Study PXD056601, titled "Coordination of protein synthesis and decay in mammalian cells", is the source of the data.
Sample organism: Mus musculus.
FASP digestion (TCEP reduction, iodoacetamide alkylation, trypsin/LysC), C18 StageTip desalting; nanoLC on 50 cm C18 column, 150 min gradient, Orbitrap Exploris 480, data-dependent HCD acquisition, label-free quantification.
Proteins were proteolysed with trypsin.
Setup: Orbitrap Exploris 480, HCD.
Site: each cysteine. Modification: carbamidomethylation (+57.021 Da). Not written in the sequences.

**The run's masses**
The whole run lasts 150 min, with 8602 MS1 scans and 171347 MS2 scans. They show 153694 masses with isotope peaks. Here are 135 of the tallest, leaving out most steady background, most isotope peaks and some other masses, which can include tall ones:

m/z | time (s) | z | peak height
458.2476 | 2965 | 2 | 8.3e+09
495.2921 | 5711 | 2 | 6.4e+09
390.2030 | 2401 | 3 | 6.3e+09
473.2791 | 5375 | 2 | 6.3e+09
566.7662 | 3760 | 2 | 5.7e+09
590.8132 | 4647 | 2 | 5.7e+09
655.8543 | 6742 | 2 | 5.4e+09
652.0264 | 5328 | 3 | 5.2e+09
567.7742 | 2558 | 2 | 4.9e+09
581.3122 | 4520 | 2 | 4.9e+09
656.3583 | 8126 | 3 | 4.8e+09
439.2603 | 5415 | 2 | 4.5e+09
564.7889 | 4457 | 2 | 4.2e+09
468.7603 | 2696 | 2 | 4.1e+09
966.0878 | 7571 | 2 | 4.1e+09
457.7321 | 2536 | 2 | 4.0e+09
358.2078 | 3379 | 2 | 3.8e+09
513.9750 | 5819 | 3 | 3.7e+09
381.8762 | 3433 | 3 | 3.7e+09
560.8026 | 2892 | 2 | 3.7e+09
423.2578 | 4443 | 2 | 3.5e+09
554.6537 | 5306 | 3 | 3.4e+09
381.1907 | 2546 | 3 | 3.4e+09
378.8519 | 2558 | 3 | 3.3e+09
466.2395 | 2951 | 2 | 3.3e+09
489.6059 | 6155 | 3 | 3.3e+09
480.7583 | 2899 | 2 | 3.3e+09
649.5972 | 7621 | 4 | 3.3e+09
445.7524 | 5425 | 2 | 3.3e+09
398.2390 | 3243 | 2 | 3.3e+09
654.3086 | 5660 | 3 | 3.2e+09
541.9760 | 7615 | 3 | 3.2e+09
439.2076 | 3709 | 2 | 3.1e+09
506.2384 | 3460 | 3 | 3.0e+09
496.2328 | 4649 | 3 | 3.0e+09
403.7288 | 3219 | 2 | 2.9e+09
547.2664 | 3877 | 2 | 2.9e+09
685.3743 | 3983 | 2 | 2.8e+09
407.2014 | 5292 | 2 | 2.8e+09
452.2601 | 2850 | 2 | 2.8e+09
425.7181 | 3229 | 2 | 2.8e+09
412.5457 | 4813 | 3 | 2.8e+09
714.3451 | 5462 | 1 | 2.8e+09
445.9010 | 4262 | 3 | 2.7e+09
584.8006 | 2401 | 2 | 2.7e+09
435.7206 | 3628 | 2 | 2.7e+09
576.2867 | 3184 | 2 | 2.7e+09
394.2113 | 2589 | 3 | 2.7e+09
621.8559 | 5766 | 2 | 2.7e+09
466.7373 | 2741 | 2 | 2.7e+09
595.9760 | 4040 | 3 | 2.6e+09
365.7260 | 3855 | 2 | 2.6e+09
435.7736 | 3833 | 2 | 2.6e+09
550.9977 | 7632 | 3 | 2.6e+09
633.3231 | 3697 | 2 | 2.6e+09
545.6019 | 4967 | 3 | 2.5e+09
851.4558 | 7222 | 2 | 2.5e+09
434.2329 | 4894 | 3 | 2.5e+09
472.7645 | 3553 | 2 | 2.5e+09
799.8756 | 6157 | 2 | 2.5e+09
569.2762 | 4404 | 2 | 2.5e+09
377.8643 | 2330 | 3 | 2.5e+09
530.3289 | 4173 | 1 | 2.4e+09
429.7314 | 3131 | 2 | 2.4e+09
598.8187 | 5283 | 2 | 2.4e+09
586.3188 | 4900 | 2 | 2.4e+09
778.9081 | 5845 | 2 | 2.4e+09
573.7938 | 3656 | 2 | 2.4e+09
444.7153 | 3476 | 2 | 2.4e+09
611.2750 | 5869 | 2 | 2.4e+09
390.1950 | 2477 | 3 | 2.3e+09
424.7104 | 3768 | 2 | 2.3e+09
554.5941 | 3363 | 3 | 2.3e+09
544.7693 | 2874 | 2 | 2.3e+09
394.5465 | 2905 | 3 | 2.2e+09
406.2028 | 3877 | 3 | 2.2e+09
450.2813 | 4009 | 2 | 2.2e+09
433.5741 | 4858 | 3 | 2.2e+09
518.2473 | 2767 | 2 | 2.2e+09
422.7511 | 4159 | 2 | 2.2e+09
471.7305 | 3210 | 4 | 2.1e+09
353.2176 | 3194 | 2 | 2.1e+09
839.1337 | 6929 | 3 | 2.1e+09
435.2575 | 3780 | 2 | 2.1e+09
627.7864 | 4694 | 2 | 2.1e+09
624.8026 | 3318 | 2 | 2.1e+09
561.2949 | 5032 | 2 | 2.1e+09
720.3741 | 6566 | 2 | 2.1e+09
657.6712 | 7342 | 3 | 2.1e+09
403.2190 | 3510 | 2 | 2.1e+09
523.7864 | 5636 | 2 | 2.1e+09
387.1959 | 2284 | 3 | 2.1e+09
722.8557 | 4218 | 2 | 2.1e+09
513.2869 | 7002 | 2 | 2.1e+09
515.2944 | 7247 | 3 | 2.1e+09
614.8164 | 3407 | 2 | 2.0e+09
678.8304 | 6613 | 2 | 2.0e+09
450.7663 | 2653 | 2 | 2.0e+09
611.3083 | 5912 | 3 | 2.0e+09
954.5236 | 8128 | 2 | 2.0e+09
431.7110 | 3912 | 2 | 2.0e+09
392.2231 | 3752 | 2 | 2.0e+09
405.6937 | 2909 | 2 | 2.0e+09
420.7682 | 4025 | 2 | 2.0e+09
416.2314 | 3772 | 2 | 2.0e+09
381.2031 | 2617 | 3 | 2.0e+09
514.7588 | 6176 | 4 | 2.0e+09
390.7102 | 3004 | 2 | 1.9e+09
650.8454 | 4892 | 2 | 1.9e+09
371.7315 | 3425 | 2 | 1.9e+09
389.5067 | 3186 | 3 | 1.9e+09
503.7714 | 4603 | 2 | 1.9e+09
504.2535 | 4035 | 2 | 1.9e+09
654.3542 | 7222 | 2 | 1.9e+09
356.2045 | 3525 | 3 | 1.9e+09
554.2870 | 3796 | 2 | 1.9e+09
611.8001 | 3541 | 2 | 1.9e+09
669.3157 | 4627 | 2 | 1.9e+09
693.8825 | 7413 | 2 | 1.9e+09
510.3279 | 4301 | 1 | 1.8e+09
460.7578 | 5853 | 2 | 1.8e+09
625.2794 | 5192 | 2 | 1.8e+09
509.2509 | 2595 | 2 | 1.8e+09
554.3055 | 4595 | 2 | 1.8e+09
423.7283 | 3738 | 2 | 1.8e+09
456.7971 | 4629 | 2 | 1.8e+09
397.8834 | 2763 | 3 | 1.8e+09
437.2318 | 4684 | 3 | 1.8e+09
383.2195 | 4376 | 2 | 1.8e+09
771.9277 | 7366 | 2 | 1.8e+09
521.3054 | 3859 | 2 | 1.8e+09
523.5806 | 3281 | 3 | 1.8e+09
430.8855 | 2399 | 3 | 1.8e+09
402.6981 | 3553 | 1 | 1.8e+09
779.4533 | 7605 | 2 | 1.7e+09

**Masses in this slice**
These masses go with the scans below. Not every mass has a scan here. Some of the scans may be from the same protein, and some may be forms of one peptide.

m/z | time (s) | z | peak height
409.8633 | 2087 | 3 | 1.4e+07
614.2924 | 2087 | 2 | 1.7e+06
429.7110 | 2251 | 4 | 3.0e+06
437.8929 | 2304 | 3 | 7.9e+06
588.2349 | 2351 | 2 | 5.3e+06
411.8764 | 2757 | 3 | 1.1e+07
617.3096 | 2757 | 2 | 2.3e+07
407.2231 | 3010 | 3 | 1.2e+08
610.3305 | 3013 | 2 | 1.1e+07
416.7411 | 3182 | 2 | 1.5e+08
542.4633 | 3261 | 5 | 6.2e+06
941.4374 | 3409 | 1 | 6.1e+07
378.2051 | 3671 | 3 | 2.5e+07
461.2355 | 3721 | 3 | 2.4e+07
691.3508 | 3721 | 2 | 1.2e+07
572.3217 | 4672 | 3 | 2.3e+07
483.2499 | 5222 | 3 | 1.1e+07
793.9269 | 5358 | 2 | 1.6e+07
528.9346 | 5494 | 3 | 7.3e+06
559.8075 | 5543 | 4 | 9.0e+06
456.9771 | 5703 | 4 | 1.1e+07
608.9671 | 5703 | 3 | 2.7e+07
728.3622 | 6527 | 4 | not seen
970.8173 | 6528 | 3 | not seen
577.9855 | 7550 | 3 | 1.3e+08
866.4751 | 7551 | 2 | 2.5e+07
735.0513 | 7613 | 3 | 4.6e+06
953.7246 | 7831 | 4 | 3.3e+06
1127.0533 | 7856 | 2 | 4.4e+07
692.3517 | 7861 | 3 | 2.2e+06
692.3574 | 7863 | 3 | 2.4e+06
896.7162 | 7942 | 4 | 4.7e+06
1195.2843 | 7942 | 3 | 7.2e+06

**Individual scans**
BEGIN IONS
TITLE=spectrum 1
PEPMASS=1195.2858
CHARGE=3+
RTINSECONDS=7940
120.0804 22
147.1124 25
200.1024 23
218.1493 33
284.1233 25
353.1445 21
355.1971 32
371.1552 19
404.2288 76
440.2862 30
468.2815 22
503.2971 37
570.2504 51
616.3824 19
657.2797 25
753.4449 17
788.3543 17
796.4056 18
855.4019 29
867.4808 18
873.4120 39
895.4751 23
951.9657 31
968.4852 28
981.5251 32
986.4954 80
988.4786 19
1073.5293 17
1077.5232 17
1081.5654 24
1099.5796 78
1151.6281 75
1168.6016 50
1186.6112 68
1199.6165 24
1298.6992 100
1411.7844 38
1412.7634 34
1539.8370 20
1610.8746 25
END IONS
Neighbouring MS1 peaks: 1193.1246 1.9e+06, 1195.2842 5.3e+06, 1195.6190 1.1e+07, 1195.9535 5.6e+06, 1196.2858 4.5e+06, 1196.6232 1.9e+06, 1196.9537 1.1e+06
Fragment matches: immonium F at 120.08 | y1 at 147.11 | internal AQ at 200.10 | y2 at 218.15 | internal PEG at 284.12 | b4 at 355.20 | internal SPEG at 371.16 | y3 at 404.23 | a5 at 440.29 | b5 at 468.28 | y4 at 503.30 | internal PEGSAQ at 570.25 | y5 at 616.38 | y6 at 753.44 | b9-H2O at 855.40 | y7 at 867.48 | b9 at 873.41 | b10-H2O at 968.49 | y8 at 981.53 | b10 at 986.50 | b11-H2O at 1081.57 | b11 at 1099.58 | y10 at 1151.63 | b12-H2O at 1168.60 | b12 at 1186.61 | y22²⁺ at 1199.62 | y11 at 1298.70 | y12 at 1411.78 | y13 at 1539.84 | y14 at 1610.87
Proposed peptide: LPSGIGCSTILSPEGSAQFAAQIFGLNNHLVWAK, near certain, 98%

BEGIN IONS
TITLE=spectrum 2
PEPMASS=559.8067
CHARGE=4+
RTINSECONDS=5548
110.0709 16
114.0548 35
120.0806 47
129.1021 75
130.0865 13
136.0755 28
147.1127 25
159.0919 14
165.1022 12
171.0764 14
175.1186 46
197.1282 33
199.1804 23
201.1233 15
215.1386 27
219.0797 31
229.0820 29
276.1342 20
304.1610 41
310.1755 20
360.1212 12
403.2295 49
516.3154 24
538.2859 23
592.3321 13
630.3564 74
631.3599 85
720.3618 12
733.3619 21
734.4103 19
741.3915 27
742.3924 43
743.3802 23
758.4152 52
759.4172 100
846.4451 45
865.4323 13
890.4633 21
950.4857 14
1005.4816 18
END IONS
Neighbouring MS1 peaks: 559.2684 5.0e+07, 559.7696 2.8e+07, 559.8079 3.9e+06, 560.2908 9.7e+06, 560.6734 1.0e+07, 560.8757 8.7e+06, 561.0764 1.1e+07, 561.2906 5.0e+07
Fragment matches: immonium H at 110.07 | immonium F at 120.08 | y1-H2O at 129.10 | y1-NH3 at 130.09 | y1 at 147.11 | a2 at 199.18
Proposed peptide: LLVASNQGSLHIVHLSEGSFK, toss-up, 60%

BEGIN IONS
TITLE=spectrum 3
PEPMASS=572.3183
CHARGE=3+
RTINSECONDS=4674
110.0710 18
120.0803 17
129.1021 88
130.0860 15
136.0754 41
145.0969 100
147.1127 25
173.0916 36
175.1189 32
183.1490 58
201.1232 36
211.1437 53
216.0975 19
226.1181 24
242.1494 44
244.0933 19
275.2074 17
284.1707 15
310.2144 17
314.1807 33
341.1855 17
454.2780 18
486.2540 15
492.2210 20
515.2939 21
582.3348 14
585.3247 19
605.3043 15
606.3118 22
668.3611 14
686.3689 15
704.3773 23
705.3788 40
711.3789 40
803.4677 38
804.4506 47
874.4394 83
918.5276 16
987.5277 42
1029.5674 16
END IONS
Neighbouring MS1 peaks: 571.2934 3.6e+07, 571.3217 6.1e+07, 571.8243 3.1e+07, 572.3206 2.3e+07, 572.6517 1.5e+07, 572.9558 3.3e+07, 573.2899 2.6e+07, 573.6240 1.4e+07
Fragment matches: y1-H2O at 129.10 | y1-NH3 at 130.09 | y1 at 147.11 | a2 at 201.12 | y2 at 275.21 | b4 at 486.25 | y9²⁺ at 515.29 | b5 at 585.32 | b6-H2O at 668.36 | b6 at 686.37 | y7 at 803.47 | y9 at 1029.57
Proposed peptide: DLKEVTPEGLQMVKK, very likely, 90%
Probable second peptide in the scan: TANEGGSLLYEQLGHK (3+, m/z 572.96): b2 at 173.09 | y2 at 284.17 | y4 at 454.28 | y5 at 582.33 | y6 at 711.38 | y7 at 874.44 | y8 at 987.53

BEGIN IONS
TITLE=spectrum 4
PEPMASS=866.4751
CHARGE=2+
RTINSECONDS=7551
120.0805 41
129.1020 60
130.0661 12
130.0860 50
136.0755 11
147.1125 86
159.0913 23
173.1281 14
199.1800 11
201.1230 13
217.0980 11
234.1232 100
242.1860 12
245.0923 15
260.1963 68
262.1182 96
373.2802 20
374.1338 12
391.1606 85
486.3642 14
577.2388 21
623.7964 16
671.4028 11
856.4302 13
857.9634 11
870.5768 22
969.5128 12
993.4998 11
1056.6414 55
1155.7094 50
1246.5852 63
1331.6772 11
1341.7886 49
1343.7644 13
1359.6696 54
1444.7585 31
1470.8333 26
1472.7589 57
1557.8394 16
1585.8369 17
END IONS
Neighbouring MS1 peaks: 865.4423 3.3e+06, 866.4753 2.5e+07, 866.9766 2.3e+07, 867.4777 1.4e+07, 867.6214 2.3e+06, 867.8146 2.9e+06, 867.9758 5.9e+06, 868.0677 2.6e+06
Fragment matches: immonium F at 120.08 | y1-H2O at 129.10 | y1-NH3 at 130.09 | y1 at 147.11 | immonium W at 159.09 | a2 at 234.12 | y2-H2O at 242.19 | b2-NH3 at 245.09 | y2 at 260.20 | b2 at 262.12 | y3 at 373.28 | b3-NH3 at 374.13 | b3 at 391.16 | y4 at 486.36 | b4 at 577.24 | b10²⁺ at 623.80 | y11²⁺ at 671.40 | prec-NH3²⁺ at 857.96 | y7 at 870.58 | y9 at 1056.64 | y10 at 1155.71 | b10 at 1246.59 | a11 at 1331.68 | y11 at 1341.79 | b11 at 1359.67 | a12 at 1444.76 | y12 at 1470.83 | b12 at 1472.76 | a13 at 1557.84 | b13 at 1585.84
Proposed peptide: NFEWVADRVELLLK, near certain, 99%

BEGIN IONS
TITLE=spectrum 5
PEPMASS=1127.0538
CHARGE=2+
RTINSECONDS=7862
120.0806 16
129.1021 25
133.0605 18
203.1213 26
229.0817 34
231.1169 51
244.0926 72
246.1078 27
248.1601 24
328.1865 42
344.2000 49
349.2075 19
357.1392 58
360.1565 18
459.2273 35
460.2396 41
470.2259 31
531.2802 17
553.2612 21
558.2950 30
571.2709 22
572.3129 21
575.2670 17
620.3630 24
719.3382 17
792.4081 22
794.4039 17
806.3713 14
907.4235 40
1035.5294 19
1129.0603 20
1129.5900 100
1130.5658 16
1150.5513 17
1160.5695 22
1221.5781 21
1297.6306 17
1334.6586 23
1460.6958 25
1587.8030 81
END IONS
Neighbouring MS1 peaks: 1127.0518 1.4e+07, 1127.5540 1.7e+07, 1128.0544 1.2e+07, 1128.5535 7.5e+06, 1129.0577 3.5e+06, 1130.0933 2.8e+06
Fragment matches: -
Proposed peptide: none found

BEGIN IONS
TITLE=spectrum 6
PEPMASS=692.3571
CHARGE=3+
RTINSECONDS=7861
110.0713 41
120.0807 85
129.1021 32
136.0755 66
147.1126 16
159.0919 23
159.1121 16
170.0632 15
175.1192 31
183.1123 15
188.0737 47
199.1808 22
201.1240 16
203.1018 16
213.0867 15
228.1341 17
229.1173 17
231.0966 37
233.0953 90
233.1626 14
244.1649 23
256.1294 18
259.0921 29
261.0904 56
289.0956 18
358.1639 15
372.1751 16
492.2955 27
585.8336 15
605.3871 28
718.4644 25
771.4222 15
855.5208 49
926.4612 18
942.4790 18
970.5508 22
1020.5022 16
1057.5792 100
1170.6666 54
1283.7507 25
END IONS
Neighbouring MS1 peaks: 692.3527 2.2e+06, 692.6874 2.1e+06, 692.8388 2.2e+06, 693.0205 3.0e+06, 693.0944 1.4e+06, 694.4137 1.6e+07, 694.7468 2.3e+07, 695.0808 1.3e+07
Fragment matches: immonium H at 110.07 | immonium F at 120.08 | y1 at 175.12 | internal IS-H2O at 183.11 | internal IS at 201.12 | internal VE at 229.12 | internal EE-CO at 231.10 | a2 at 233.10 | internal EE at 259.09 | b2 at 261.09 | internal VEE at 358.16 | internal EEL at 372.18 | y4 at 492.30 | y10²⁺ at 585.83 | y6 at 718.46 | y13²⁺ at 771.42 | y7 at 855.52 | y8 at 970.55 | y9 at 1057.58 | y10 at 1170.67 | y11 at 1283.75
Proposed peptide: MESSVEELISDHLLAVFR, very likely, 90%

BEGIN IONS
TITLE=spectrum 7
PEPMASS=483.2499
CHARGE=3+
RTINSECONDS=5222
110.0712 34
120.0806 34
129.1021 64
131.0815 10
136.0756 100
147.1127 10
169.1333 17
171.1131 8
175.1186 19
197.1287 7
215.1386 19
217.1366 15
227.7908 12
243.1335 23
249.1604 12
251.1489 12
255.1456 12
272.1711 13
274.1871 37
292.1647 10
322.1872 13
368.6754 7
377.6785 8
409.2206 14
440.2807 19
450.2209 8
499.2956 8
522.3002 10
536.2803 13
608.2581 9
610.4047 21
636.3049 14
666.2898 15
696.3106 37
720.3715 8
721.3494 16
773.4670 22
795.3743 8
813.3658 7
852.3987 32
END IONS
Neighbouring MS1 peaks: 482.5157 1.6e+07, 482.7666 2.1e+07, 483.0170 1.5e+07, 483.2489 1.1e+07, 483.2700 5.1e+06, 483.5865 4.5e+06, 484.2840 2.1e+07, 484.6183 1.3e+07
Fragment matches: immonium H at 110.07 | immonium F at 120.08 | y1-H2O at 129.10 | a2 at 131.08 | y1 at 147.11 | b4 at 409.22 | y4 at 450.22 | b5 at 522.30 | y6 at 666.29 | y7 at 813.37
Proposed peptide: SALHILFSEDSTK, near certain, 99%

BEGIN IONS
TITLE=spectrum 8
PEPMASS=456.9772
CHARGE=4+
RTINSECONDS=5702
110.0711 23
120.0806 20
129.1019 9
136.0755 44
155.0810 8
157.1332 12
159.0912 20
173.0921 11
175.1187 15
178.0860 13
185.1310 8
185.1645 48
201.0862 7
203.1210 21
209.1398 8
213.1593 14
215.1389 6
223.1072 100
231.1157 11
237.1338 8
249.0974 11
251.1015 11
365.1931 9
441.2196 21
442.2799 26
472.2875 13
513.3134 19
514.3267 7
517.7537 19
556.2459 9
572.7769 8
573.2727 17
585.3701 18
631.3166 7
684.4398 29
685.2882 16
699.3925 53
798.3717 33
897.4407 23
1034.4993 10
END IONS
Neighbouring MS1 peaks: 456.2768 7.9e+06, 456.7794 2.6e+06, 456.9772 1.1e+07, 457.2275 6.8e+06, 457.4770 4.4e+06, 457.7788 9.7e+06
Fragment matches: immonium H at 110.07 | immonium Y at 136.08 | internal EA-CO at 173.09 | y1 at 175.12 | internal LV-CO at 185.16 | internal EA at 201.09 | internal HV-CO at 209.14 | internal LV at 213.16 | a2 at 223.11 | internal HV at 237.13 | b2 at 251.10 | internal VQH at 365.19 | y3 at 441.22 | y8²⁺ at 517.75 | y4 at 556.25 | y9-H2O²⁺ at 572.78 | y9-NH3²⁺ at 573.27 | y10²⁺ at 631.32 | y5 at 685.29 | y6 at 798.37 | y7 at 897.44 | y8 at 1034.50
Proposed peptide: SYEALVQHVIEDHER, near certain, 99%

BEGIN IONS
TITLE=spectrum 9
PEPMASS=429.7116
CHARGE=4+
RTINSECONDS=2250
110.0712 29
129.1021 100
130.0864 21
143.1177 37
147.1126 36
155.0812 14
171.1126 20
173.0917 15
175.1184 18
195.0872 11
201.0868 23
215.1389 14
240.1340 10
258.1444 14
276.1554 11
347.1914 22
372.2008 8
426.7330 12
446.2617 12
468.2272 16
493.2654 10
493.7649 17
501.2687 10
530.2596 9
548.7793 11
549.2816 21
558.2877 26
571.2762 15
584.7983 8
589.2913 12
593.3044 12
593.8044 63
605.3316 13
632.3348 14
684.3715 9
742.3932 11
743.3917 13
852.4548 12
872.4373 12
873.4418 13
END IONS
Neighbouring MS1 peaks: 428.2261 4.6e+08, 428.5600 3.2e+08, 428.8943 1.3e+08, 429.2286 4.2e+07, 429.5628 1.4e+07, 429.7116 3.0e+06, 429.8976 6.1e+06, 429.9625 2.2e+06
Fragment matches: immonium H at 110.07 | y1-H2O at 129.10 | y1-NH3 at 130.09 | y1 at 147.11 | a2 at 173.09 | b2 at 201.09 | y12³⁺ at 468.23 | y9-H2O²⁺ at 530.26
Proposed peptide: EAIGHMKEGEEEKTK, toss-up, 55% or KENGVKEDPWQEEK, long shot, 10%
The fragments do not clearly separate these candidates.

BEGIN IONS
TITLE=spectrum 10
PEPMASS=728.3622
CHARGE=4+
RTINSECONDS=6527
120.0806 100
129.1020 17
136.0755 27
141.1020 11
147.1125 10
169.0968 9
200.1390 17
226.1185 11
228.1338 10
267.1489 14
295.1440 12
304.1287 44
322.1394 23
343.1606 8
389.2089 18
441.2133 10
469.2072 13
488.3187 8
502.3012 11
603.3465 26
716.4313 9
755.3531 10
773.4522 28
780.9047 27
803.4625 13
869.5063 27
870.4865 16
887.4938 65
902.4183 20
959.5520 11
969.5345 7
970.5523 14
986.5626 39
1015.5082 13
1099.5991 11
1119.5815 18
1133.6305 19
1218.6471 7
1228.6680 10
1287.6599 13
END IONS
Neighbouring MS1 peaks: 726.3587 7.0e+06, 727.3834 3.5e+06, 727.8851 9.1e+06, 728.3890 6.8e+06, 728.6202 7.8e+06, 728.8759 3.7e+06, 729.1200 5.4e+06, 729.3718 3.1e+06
Fragment matches: immonium F at 120.08 | y1-H2O at 129.10 | immonium Y at 136.08 | y1 at 147.11 | internal APSS at 343.16 | y5 at 488.32 | y6 at 603.35 | y7 at 716.43 | b7 at 755.35 | y16²⁺ at 780.90 | y8 at 803.46 | b8 at 902.42 | y10 at 959.55 | b9 at 1015.51 | y11 at 1119.58 | y12 at 1218.65
Proposed peptide: GPDKDIEFIYTAPSSAVCGVSLDVGGKK, very likely, 90%
Probable second peptide in the scan: SSFFVNGLTLGGQK (2+, m/z 727.88): b3 at 322.14 | b4 at 469.21 | y5 at 502.30 | y8 at 773.45 | y9 at 887.49 | y10 at 986.56 | y11 at 1133.63

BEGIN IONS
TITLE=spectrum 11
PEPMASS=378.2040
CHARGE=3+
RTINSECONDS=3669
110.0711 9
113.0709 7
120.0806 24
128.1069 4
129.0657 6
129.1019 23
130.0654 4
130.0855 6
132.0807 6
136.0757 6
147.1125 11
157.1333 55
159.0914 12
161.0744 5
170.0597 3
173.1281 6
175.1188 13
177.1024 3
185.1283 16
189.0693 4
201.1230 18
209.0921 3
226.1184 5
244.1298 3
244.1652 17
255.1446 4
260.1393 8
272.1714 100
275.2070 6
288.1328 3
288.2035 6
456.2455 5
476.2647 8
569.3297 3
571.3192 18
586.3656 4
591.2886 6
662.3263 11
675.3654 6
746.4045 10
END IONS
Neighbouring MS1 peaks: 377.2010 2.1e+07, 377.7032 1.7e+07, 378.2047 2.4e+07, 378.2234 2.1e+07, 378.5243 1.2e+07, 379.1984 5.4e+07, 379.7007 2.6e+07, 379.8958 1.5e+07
Fragment matches: y1-H2O at 129.10 | y1-NH3 at 130.09 | y1 at 147.11 | immonium W at 159.09 | a2 at 173.13 | b2 at 201.12 | y2 at 275.21 | y6 at 675.37 | y7 at 746.40
Proposed peptide: VTWAGDLDKK, near certain, 99%

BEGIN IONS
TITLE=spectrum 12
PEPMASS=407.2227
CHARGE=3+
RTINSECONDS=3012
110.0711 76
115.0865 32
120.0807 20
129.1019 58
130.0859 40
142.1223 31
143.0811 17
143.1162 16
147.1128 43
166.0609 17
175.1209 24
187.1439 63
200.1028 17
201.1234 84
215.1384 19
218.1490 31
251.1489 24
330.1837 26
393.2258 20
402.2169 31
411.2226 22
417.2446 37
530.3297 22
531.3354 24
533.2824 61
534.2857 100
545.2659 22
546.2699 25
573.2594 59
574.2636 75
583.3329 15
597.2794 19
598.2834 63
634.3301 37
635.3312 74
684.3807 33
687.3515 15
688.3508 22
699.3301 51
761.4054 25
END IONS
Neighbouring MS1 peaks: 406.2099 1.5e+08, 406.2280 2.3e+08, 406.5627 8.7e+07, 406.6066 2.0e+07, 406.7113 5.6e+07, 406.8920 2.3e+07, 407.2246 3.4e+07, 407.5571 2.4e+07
Fragment matches: immonium H at 110.07 | y1 at 175.12 | a2 at 201.12 | y7-H2O²⁺ at 402.22 | y7²⁺ at 411.22 | y5 at 583.33 | y6 at 684.38
Proposed peptide: DLAVHTAHSLR, likely, 80%

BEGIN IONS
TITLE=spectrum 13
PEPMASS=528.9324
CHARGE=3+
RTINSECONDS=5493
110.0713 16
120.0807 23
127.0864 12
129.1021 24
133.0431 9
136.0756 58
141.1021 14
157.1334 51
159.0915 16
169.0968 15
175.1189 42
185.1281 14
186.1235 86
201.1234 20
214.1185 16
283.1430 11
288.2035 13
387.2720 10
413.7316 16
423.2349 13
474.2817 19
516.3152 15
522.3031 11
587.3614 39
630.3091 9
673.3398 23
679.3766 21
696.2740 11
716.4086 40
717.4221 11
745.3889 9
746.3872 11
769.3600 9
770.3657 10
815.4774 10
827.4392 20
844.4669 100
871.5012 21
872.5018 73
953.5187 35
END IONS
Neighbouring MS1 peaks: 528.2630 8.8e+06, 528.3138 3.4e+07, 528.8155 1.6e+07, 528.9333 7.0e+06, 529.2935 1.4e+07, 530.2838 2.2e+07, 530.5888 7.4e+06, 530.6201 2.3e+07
Fragment matches: a1 at 133.04 | immonium Y at 136.08 | y1 at 175.12 | y3 at 387.27 | y4 at 516.32 | y5 at 679.38 | b5 at 696.27 | y7-H2O at 871.50
Proposed peptide: CTYRDPLYEIVR, very likely, 90%

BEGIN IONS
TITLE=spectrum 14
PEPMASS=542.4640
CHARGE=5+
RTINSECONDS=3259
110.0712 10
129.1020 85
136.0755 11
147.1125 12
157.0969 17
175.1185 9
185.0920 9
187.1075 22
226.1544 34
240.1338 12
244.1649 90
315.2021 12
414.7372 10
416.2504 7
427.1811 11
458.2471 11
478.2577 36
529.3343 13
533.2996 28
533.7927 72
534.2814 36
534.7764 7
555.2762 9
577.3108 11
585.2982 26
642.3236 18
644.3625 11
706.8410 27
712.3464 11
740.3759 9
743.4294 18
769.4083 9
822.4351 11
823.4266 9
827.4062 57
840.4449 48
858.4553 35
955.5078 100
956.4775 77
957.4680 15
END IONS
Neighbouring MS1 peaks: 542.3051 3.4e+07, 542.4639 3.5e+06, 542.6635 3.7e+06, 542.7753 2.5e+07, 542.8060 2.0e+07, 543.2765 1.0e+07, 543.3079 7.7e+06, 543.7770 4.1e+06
Fragment matches: immonium H at 110.07 | y1-H2O at 129.10 | immonium Y at 136.08 | y1 at 147.11 | a2 at 157.10 | b2 at 185.09 | y2-NH3 at 187.11
Proposed peptide: SPPSAGSHQGPVIYAQLDHSGGHHSGK, toss-up, 60% or SFDDEESVDGNRPSSAASAFKVPAPK, long shot, 10%
The fragments do not clearly separate these candidates.
Probable second peptide in the scan: KPDVDITAPK (2+, m/z 542.30): b2 at 226.15 | y2 at 244.16 | y3 at 315.20 | y4 at 416.25 | y5 at 529.33 | b5 at 555.28 | y6 at 644.36 | y7 at 743.43 | b7 at 769.41 | b8 at 840.44 | y8 at 858.46 | y9 at 955.51

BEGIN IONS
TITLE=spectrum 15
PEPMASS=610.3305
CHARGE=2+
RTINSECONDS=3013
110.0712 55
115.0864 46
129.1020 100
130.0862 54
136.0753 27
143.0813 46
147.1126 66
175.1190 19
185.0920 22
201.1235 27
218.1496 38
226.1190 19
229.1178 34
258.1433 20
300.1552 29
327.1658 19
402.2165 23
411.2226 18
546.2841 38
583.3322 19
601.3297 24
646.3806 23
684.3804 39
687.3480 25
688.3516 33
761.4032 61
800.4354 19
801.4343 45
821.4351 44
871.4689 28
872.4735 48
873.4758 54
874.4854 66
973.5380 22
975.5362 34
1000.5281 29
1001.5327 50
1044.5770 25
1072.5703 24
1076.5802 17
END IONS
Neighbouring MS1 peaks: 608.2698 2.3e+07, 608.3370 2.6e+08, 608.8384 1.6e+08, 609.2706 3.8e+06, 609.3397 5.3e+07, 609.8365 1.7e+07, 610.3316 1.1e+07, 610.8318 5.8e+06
Fragment matches: immonium H at 110.07 | y1 at 175.12 | a2 at 201.12 | b2 at 229.12 | b3 at 300.16 | y7-H2O²⁺ at 402.22 | y7²⁺ at 411.22 | y5 at 583.33 | prec-H2O²⁺ at 601.33 | y6 at 684.38 | y7 at 821.44 | y9-H2O at 973.54
Proposed peptide: DLAVHTAHSLR, very likely, 95%
Probable second peptide in the scan: AATTLDEKIEK (2+, m/z 609.83): b2 at 143.08 | y1 at 147.11 | y5 at 646.38 | y6 at 761.40 | y7 at 874.49 | y8 at 975.54 | y9 at 1076.58

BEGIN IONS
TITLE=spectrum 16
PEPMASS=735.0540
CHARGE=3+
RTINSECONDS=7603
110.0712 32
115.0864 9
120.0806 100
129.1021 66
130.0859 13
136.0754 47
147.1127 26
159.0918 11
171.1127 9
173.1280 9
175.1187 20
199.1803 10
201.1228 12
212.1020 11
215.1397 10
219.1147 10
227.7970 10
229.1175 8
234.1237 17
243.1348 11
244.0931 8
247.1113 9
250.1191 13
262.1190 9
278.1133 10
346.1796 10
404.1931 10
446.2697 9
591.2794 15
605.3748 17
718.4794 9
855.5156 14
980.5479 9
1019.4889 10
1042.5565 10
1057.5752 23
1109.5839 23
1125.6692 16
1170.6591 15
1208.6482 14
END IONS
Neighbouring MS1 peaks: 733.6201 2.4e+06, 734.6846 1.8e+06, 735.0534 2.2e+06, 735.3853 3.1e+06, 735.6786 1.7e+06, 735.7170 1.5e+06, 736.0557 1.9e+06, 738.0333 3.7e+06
Relative to scan 6, the neutral mass is about 128.09 Da heavier. The peaks in common include that scan's y1, y7, y9 and y10.
Fragment matches: immonium H at 110.07 | immonium F at 120.08 | y1 at 175.12 | y5 at 605.37 | y7 at 855.52 | y9 at 1057.58 | y10 at 1170.66
Proposed peptide: KMESSVEELISDHLLAVFR, very likely, 90%

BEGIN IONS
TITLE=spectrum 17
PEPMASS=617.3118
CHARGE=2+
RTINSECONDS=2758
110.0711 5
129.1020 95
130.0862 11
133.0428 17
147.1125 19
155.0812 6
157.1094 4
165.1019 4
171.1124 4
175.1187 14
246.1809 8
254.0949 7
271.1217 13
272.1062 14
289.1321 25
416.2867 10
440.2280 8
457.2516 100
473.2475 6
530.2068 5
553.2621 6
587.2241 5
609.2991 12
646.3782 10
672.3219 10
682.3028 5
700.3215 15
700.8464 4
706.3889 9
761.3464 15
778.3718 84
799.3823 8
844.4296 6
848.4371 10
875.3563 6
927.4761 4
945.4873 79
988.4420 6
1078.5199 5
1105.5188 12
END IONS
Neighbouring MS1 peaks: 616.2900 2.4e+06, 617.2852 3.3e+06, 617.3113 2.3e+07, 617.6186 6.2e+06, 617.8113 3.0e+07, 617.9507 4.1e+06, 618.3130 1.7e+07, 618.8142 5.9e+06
Fragment matches: y1-H2O at 129.10 | y1-NH3 at 130.09 | immonium C(cam) at 133.04 | y1 at 147.11 | y2 at 246.18 | b2-H2O at 271.12 | b2-NH3 at 272.11 | b2 at 289.13 | y4 at 416.29 | y9²⁺ at 473.25 | internal PSDTE at 530.21 | y10²⁺ at 553.26 | y6 at 646.38 | y8 at 848.44 | b8 at 875.36 | y9-H2O at 927.48 | y9 at 945.49 | b9 at 988.44 | y10 at 1105.52
Proposed peptide: KCPSDTEGLVK, near certain, 99%

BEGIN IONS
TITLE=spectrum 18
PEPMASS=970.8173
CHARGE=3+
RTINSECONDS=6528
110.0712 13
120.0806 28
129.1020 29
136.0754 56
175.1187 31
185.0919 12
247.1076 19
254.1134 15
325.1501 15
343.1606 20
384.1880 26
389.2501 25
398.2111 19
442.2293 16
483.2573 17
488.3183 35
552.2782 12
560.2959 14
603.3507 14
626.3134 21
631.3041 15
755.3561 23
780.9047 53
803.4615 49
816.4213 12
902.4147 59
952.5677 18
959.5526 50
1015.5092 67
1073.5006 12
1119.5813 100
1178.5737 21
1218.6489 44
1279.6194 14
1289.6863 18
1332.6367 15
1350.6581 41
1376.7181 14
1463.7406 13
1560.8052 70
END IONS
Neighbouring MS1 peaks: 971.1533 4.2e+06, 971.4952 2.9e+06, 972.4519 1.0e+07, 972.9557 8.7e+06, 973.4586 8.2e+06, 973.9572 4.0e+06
Same neutral mass as scan 10, at another charge and at about the same time. Shared peaks include that scan's b9, y5, y6, y8, y10, y11, y12 and y16²⁺.
Fragment matches: immonium F at 120.08 | y1-H2O at 129.10 | immonium Y at 136.08 | internal PS at 185.09 | internal APSS at 343.16 | y4 at 389.25 | internal PSSAV at 442.23 | y5 at 488.32 | y11²⁺ at 560.30 | y6 at 603.35 | b6 at 626.31 | b11-H2O²⁺ at 631.30 | b7 at 755.36 | y16²⁺ at 780.90 | y8 at 803.46 | y17²⁺ at 816.42 | y10 at 959.55 | b9 at 1015.51 | y11 at 1119.58 | b10 at 1178.57 | y12 at 1218.65 | b11 at 1279.62 | y13 at 1289.69 | b12-H2O at 1332.64 | b12 at 1350.66 | y14 at 1376.72 | y15 at 1463.74 | y16 at 1560.81
Proposed peptide: GPDKDIEFIYTAPSSAVCGVSLDVGGKK, near certain, 99%

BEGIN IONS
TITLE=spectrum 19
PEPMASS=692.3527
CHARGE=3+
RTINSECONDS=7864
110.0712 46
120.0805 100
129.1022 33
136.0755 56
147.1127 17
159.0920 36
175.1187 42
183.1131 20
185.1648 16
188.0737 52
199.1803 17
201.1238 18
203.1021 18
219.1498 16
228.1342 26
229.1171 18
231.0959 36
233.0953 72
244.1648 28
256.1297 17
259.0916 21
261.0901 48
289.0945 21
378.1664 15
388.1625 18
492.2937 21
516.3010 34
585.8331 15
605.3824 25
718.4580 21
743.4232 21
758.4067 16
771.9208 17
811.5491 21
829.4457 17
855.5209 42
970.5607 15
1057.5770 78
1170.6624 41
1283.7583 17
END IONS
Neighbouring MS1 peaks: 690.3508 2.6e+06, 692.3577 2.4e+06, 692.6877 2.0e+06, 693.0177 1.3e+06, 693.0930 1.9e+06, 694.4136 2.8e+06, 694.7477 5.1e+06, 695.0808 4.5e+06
Same precursor as scan 6 and at about the same time. The peaks in common include scan 6's y1, y4, y6, y7, y9, y10, y10²⁺ and y11.
Fragment matches: immonium H at 110.07 | immonium F at 120.08 | y1 at 175.12 | internal IS-H2O at 183.11 | internal IS at 201.12 | internal VE at 229.12 | internal EE-CO at 231.10 | a2 at 233.10 | internal EE at 259.09 | b2 at 261.09 | y4 at 492.29 | y10²⁺ at 585.83 | y5 at 605.38 | y6 at 718.46 | y7 at 855.52 | y9 at 1057.58 | y10 at 1170.66 | y11 at 1283.76
Proposed peptide: MESSVEELISDHLLAVFR, near certain, 99%

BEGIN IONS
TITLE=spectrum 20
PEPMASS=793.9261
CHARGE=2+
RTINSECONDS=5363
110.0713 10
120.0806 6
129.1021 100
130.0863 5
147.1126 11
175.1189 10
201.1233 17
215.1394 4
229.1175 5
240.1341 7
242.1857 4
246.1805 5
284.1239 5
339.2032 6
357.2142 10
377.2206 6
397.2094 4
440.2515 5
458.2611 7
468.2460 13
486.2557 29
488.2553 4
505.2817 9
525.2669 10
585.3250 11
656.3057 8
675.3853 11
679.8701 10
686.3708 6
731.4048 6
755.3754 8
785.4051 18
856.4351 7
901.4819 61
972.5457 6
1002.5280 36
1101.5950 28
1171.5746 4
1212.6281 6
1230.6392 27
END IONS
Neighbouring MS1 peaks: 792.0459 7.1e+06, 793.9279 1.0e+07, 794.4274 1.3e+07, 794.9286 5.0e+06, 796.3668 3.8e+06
Compared with scan 3, this peptide measures about 128.10 Da lighter. Shared peaks include that scan's b4, b5, b6 and y1. Moved by the same mass: scan 3's y7 to 675.39 (y6 here), y9 to 901.48 (y8 here).
Fragment matches: y1-H2O at 129.10 | y1-NH3 at 130.09 | y1 at 147.11 | a2 at 201.12 | b2 at 229.12 | internal LK at 242.19 | y2 at 246.18 | internal PEG at 284.12 | b3-H2O at 339.20 | b3 at 357.21 | y3 at 377.22 | internal PEGL at 397.21 | a4 at 458.26 | b4-H2O at 468.25 | b4 at 486.26 | y4-NH3 at 488.26 | y4 at 505.28 | internal PEGLQ at 525.27 | b5 at 585.33 | internal PEGLQM at 656.31 | y6 at 675.39 | y12²⁺ at 679.87 | b6 at 686.37 | prec-NH3²⁺ at 785.41 | y8 at 901.48 | y9 at 1002.53 | y10 at 1101.60 | y11-H2O at 1212.63 | y11 at 1230.64
Proposed peptide: DLKEVTPEGLQMVK, near certain, 99%

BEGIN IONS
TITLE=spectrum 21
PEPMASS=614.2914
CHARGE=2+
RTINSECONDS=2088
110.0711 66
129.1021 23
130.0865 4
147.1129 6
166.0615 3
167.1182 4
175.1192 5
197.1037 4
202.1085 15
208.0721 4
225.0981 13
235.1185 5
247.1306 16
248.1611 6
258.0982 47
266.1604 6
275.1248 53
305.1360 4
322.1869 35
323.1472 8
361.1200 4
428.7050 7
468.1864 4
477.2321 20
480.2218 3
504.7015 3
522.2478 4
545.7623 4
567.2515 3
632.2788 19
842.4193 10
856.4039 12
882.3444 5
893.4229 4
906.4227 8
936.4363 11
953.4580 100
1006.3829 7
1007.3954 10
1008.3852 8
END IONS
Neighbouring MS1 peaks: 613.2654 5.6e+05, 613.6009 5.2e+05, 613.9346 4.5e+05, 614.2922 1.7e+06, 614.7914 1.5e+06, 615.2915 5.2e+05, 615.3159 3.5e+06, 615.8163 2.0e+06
Fragment matches: immonium H at 110.07 | y1 at 175.12 | internal HP at 235.12 | a2 at 247.13 | b2 at 275.12 | y2 at 322.19 | internal NHA at 323.15 | y7²⁺ at 428.71 | y8²⁺ at 477.23 | y9²⁺ at 545.76 | internal PPNHAD at 632.28 | y7 at 856.40 | y8-NH3 at 936.44 | y8 at 953.46
Proposed peptide: HHPPNHADFR, near certain, 99%

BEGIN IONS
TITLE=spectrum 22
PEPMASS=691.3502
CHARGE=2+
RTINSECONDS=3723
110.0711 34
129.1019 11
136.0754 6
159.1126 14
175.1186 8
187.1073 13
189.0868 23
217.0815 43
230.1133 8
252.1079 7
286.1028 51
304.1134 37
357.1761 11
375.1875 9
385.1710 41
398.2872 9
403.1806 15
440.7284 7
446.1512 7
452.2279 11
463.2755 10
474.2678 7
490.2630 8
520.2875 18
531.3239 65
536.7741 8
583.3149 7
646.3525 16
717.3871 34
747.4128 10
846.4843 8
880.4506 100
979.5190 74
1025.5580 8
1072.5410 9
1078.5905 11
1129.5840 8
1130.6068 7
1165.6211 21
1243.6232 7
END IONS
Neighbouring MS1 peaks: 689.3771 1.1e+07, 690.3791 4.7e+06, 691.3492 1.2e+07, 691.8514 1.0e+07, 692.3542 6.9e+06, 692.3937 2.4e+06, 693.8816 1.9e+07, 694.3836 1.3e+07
Fragment matches: immonium Y at 136.08 | internal SV-CO at 159.11 | internal SV at 187.11 | a2 at 189.09 | b2 at 217.08 | b3-H2O at 286.10 | b3 at 304.11 | a4 at 375.19 | b4-H2O at 385.17 | internal IRK at 398.29 | b4 at 403.18 | y7²⁺ at 440.73 | y8²⁺ at 490.26 | y4 at 531.32 | y10²⁺ at 583.31 | y5 at 646.35 | y6 at 717.39 | y7 at 880.45 | y8 at 979.52 | y9 at 1078.59 | y10 at 1165.62
Proposed peptide: SESVVYADIRKD, near certain, 99%

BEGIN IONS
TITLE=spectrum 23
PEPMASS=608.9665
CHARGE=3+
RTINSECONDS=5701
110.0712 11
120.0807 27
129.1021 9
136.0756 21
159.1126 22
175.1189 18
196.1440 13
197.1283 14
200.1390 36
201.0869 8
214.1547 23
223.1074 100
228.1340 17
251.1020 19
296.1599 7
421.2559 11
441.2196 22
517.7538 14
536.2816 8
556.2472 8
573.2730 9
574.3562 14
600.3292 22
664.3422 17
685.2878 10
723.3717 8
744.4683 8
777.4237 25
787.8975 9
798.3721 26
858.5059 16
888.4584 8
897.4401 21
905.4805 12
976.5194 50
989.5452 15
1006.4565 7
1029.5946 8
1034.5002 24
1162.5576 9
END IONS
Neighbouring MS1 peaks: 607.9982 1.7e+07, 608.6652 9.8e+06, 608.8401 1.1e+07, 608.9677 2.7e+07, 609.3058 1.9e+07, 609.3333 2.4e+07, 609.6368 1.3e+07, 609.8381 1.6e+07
Same neutral mass as scan 8, in a different charge state and at about the same time. Shared peaks include scan 8's y1, y3, y4, y5, y6, y7, y8 and y8²⁺.
Fragment matches: immonium H at 110.07 | immonium Y at 136.08 | y1 at 175.12 | internal VQ-CO at 200.14 | internal EA at 201.09 | a2 at 223.11 | internal VQ at 228.13 | b2 at 251.10 | y3 at 441.22 | y8²⁺ at 517.75 | y4 at 556.25 | y9-NH3²⁺ at 573.27 | y5 at 685.29 | y12²⁺ at 723.37 | y13²⁺ at 787.90 | y6 at 798.37 | y7 at 897.44 | y8 at 1034.50 | y9 at 1162.56
Proposed peptide: SYEALVQHVIEDHER, near certain, 99%
Probable second peptide in the scan: QIAQLQDFVR (2+, m/z 609.33): y3 at 421.26 | y4 at 536.28 | y5 at 664.34 | y6 at 777.42 | y7 at 905.48 | y8 at 976.52

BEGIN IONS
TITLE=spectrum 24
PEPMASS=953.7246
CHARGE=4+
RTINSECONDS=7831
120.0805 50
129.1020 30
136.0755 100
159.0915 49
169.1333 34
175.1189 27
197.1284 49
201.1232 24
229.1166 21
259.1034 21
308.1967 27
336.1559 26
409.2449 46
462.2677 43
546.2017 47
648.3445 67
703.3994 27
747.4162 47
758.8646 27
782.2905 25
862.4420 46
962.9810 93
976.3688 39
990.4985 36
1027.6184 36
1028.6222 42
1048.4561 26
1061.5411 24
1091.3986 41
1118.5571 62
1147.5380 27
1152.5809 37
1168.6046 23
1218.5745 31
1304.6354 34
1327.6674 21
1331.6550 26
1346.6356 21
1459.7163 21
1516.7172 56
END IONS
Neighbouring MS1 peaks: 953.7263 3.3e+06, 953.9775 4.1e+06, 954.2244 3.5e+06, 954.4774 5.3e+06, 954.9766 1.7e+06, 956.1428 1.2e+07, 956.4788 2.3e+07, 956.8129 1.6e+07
Fragment matches: immonium Y at 136.08 | immonium W at 159.09 | internal PV-CO at 169.13 | y1 at 175.12 | internal PV at 197.13 | internal LS at 201.12 | b3 at 259.10 | internal PPI at 308.20 | internal TAY at 336.16 | internal PPIT at 409.24 | y4 at 462.27 | y5 at 648.34 | y6 at 747.42 | y13²⁺ at 758.86 | y7 at 862.44 | y17²⁺ at 962.98 | y8 at 990.50 | y9 at 1061.54 | y10 at 1118.56 | b13 at 1168.60 | y11 at 1304.64 | b14 at 1331.66 | y13 at 1516.72
Proposed peptide: SNGLGPVLSGNTAYPVISCPPITPDWGAQDVWSSLR, very likely, 90%

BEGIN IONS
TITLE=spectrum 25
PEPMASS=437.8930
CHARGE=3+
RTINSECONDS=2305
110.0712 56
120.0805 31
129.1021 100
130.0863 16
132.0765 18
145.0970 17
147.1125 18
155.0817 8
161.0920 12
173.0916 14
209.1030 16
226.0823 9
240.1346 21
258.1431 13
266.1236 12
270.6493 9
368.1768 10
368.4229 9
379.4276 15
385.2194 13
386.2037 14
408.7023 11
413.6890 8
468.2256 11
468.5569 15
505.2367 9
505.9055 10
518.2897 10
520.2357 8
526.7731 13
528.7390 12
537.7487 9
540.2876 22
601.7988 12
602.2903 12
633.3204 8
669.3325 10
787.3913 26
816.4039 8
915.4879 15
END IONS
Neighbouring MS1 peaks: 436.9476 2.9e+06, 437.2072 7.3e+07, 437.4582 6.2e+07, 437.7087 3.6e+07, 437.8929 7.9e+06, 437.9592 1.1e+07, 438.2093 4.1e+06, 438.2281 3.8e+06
Fragment matches: immonium H at 110.07 | a2 at 161.09 | y4 at 518.29 | y9²⁺ at 526.77 | y5 at 633.32 | y7 at 787.39 | y8 at 915.49
Proposed peptide: TSAHKGPDETLR, very likely, 90%

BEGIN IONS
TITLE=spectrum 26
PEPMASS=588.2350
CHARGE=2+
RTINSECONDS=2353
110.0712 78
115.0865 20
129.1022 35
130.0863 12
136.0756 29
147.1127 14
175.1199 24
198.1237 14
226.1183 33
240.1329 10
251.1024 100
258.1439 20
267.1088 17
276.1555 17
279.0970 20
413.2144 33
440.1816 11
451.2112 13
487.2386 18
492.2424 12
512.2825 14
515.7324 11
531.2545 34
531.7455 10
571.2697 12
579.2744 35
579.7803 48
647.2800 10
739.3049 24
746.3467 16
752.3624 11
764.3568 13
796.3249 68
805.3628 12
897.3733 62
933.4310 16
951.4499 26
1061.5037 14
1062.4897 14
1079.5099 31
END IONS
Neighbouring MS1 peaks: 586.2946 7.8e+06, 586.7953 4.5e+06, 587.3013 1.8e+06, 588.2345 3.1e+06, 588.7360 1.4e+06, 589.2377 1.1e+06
Fragment matches: immonium Y at 136.08 | y1 at 175.12 | a2 at 251.10 | b2 at 279.10 | y8-H2O²⁺ at 440.18 | y4 at 492.24 | y5 at 579.27 | y6 at 739.30 | y7 at 796.32 | y8 at 897.37
Proposed peptide: DYTGCSTSER, near certain, 99%

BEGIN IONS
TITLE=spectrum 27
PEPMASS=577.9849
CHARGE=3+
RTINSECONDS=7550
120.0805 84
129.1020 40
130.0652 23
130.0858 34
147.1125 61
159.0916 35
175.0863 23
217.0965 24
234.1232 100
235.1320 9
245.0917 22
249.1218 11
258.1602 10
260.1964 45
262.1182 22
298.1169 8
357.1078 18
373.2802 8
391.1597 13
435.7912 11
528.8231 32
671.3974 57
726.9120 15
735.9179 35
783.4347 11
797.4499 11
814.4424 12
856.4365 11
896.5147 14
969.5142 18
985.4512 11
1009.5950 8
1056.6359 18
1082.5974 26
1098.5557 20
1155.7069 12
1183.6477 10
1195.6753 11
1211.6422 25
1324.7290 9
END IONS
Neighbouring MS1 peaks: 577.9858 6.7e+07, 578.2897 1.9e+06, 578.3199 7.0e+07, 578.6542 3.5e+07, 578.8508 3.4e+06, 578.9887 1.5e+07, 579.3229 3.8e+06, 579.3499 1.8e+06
Same neutral mass as scan 4, in a different charge state and at about the same time. Shared peaks include that scan's b2, b3, y1, y2, y3, y9, y10 and y11²⁺.
Fragment matches: immonium F at 120.08 | y1-H2O at 129.10 | y1-NH3 at 130.09 | y1 at 147.11 | immonium W at 159.09 | a2 at 234.12 | b2-NH3 at 245.09 | y2 at 260.20 | b2 at 262.12 | y3 at 373.28 | b3 at 391.16 | y7²⁺ at 435.79 | y9²⁺ at 528.82 | y11²⁺ at 671.40 | y12-H2O²⁺ at 726.91 | y12²⁺ at 735.92 | y9 at 1056.64 | y10 at 1155.71
Proposed peptide: NFEWVADRVELLLK, near certain, 99%

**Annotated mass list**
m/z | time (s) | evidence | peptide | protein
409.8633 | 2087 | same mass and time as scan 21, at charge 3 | HHPPNHADFR | Farp1
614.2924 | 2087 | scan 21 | HHPPNHADFR | Farp1
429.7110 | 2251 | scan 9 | EAIGHMKEGEEEKTK (uncertain) | Pus10, if the peptide is right
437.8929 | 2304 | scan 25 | TSAHKGPDETLR | Paics
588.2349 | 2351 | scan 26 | DYTGCSTSER | Mpzl1
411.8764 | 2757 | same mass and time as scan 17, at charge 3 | KCPSDTEGLVK | Mpzl1
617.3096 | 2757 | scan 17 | KCPSDTEGLVK | Mpzl1
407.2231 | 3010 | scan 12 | DLAVHTAHSLR (uncertain) | Aarsd1, if the peptide is right
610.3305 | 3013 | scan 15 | DLAVHTAHSLR | Aarsd1
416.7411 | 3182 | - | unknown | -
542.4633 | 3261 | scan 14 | SPPSAGSHQGPVIYAQLDHSGGHHSGK (uncertain) | Mpzl1, if the peptide is right
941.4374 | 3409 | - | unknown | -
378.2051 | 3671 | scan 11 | VTWAGDLDKK | Mpzl1
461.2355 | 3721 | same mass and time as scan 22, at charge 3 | SESVVYADIRKD | Mpzl1
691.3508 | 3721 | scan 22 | SESVVYADIRKD | Mpzl1
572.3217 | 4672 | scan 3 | DLKEVTPEGLQMVKK | Paics
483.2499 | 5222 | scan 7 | SALHILFSEDSTK | Utp4
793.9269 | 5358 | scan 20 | DLKEVTPEGLQMVK | Paics
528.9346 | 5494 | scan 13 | CTYRDPLYEIVR | Adnp
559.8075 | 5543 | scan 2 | LLVASNQGSLHIVHLSEGSFK (uncertain) | Utp4, if the peptide is right
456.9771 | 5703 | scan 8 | SYEALVQHVIEDHER | Adnp
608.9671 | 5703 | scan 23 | SYEALVQHVIEDHER | Adnp
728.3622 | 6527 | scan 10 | GPDKDIEFIYTAPSSAVCGVSLDVGGKK | Timp2
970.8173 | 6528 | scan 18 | GPDKDIEFIYTAPSSAVCGVSLDVGGKK | Timp2
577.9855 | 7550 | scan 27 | NFEWVADRVELLLK | Paics
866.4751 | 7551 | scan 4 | NFEWVADRVELLLK | Paics
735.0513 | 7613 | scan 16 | KMESSVEELISDHLLAVFR | Pus10
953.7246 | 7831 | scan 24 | SNGLGPVLSGNTAYPVISCPPITPDWGAQDVWSSLR | Paics
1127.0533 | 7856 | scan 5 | unknown | -
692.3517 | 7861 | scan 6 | MESSVEELISDHLLAVFR | Pus10
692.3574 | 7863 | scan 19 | MESSVEELISDHLLAVFR | Pus10
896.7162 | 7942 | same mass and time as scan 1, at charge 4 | LPSGIGCSTILSPEGSAQFAAQIFGLNNHLVWAK | Paics
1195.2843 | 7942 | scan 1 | LPSGIGCSTILSPEGSAQFAAQIFGLNNHLVWAK | Paics

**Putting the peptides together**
- Scans 1, 3, 4, 20, 24, 25 and 27: 6 peptides of Bifunctional phosphoribosylaminoimidazole carboxylase/phosphoribosylaminoimidazole succinocarboxamide synthetase (Paics, Q9DCL9). These scans cover residues 233-261, 300-311 and 332-401 of its 425 residues.
- Scans 6, 16 and 19: 2 peptides of tRNA pseudouridine synthase Pus10 (Pus10, Q9D3U0). These scans cover residues 311-329 of its 527 residues. Scan 9 may belong here too.
- Scans 8, 13 and 23: 2 peptides of Activity-dependent neuroprotector homeobox protein (Adnp, Q9Z103). These scans cover residues 170-181 and 232-246 of its 1108 residues.
- Scans 11, 17, 22 and 26: 4 peptides of Myelin protein zero-like protein 1 (Mpzl1, Q3TEW6). These scans cover residues 107-116, 199-208, 218-228 and 259-270 of its 270 residues. Scan 14 may belong here too.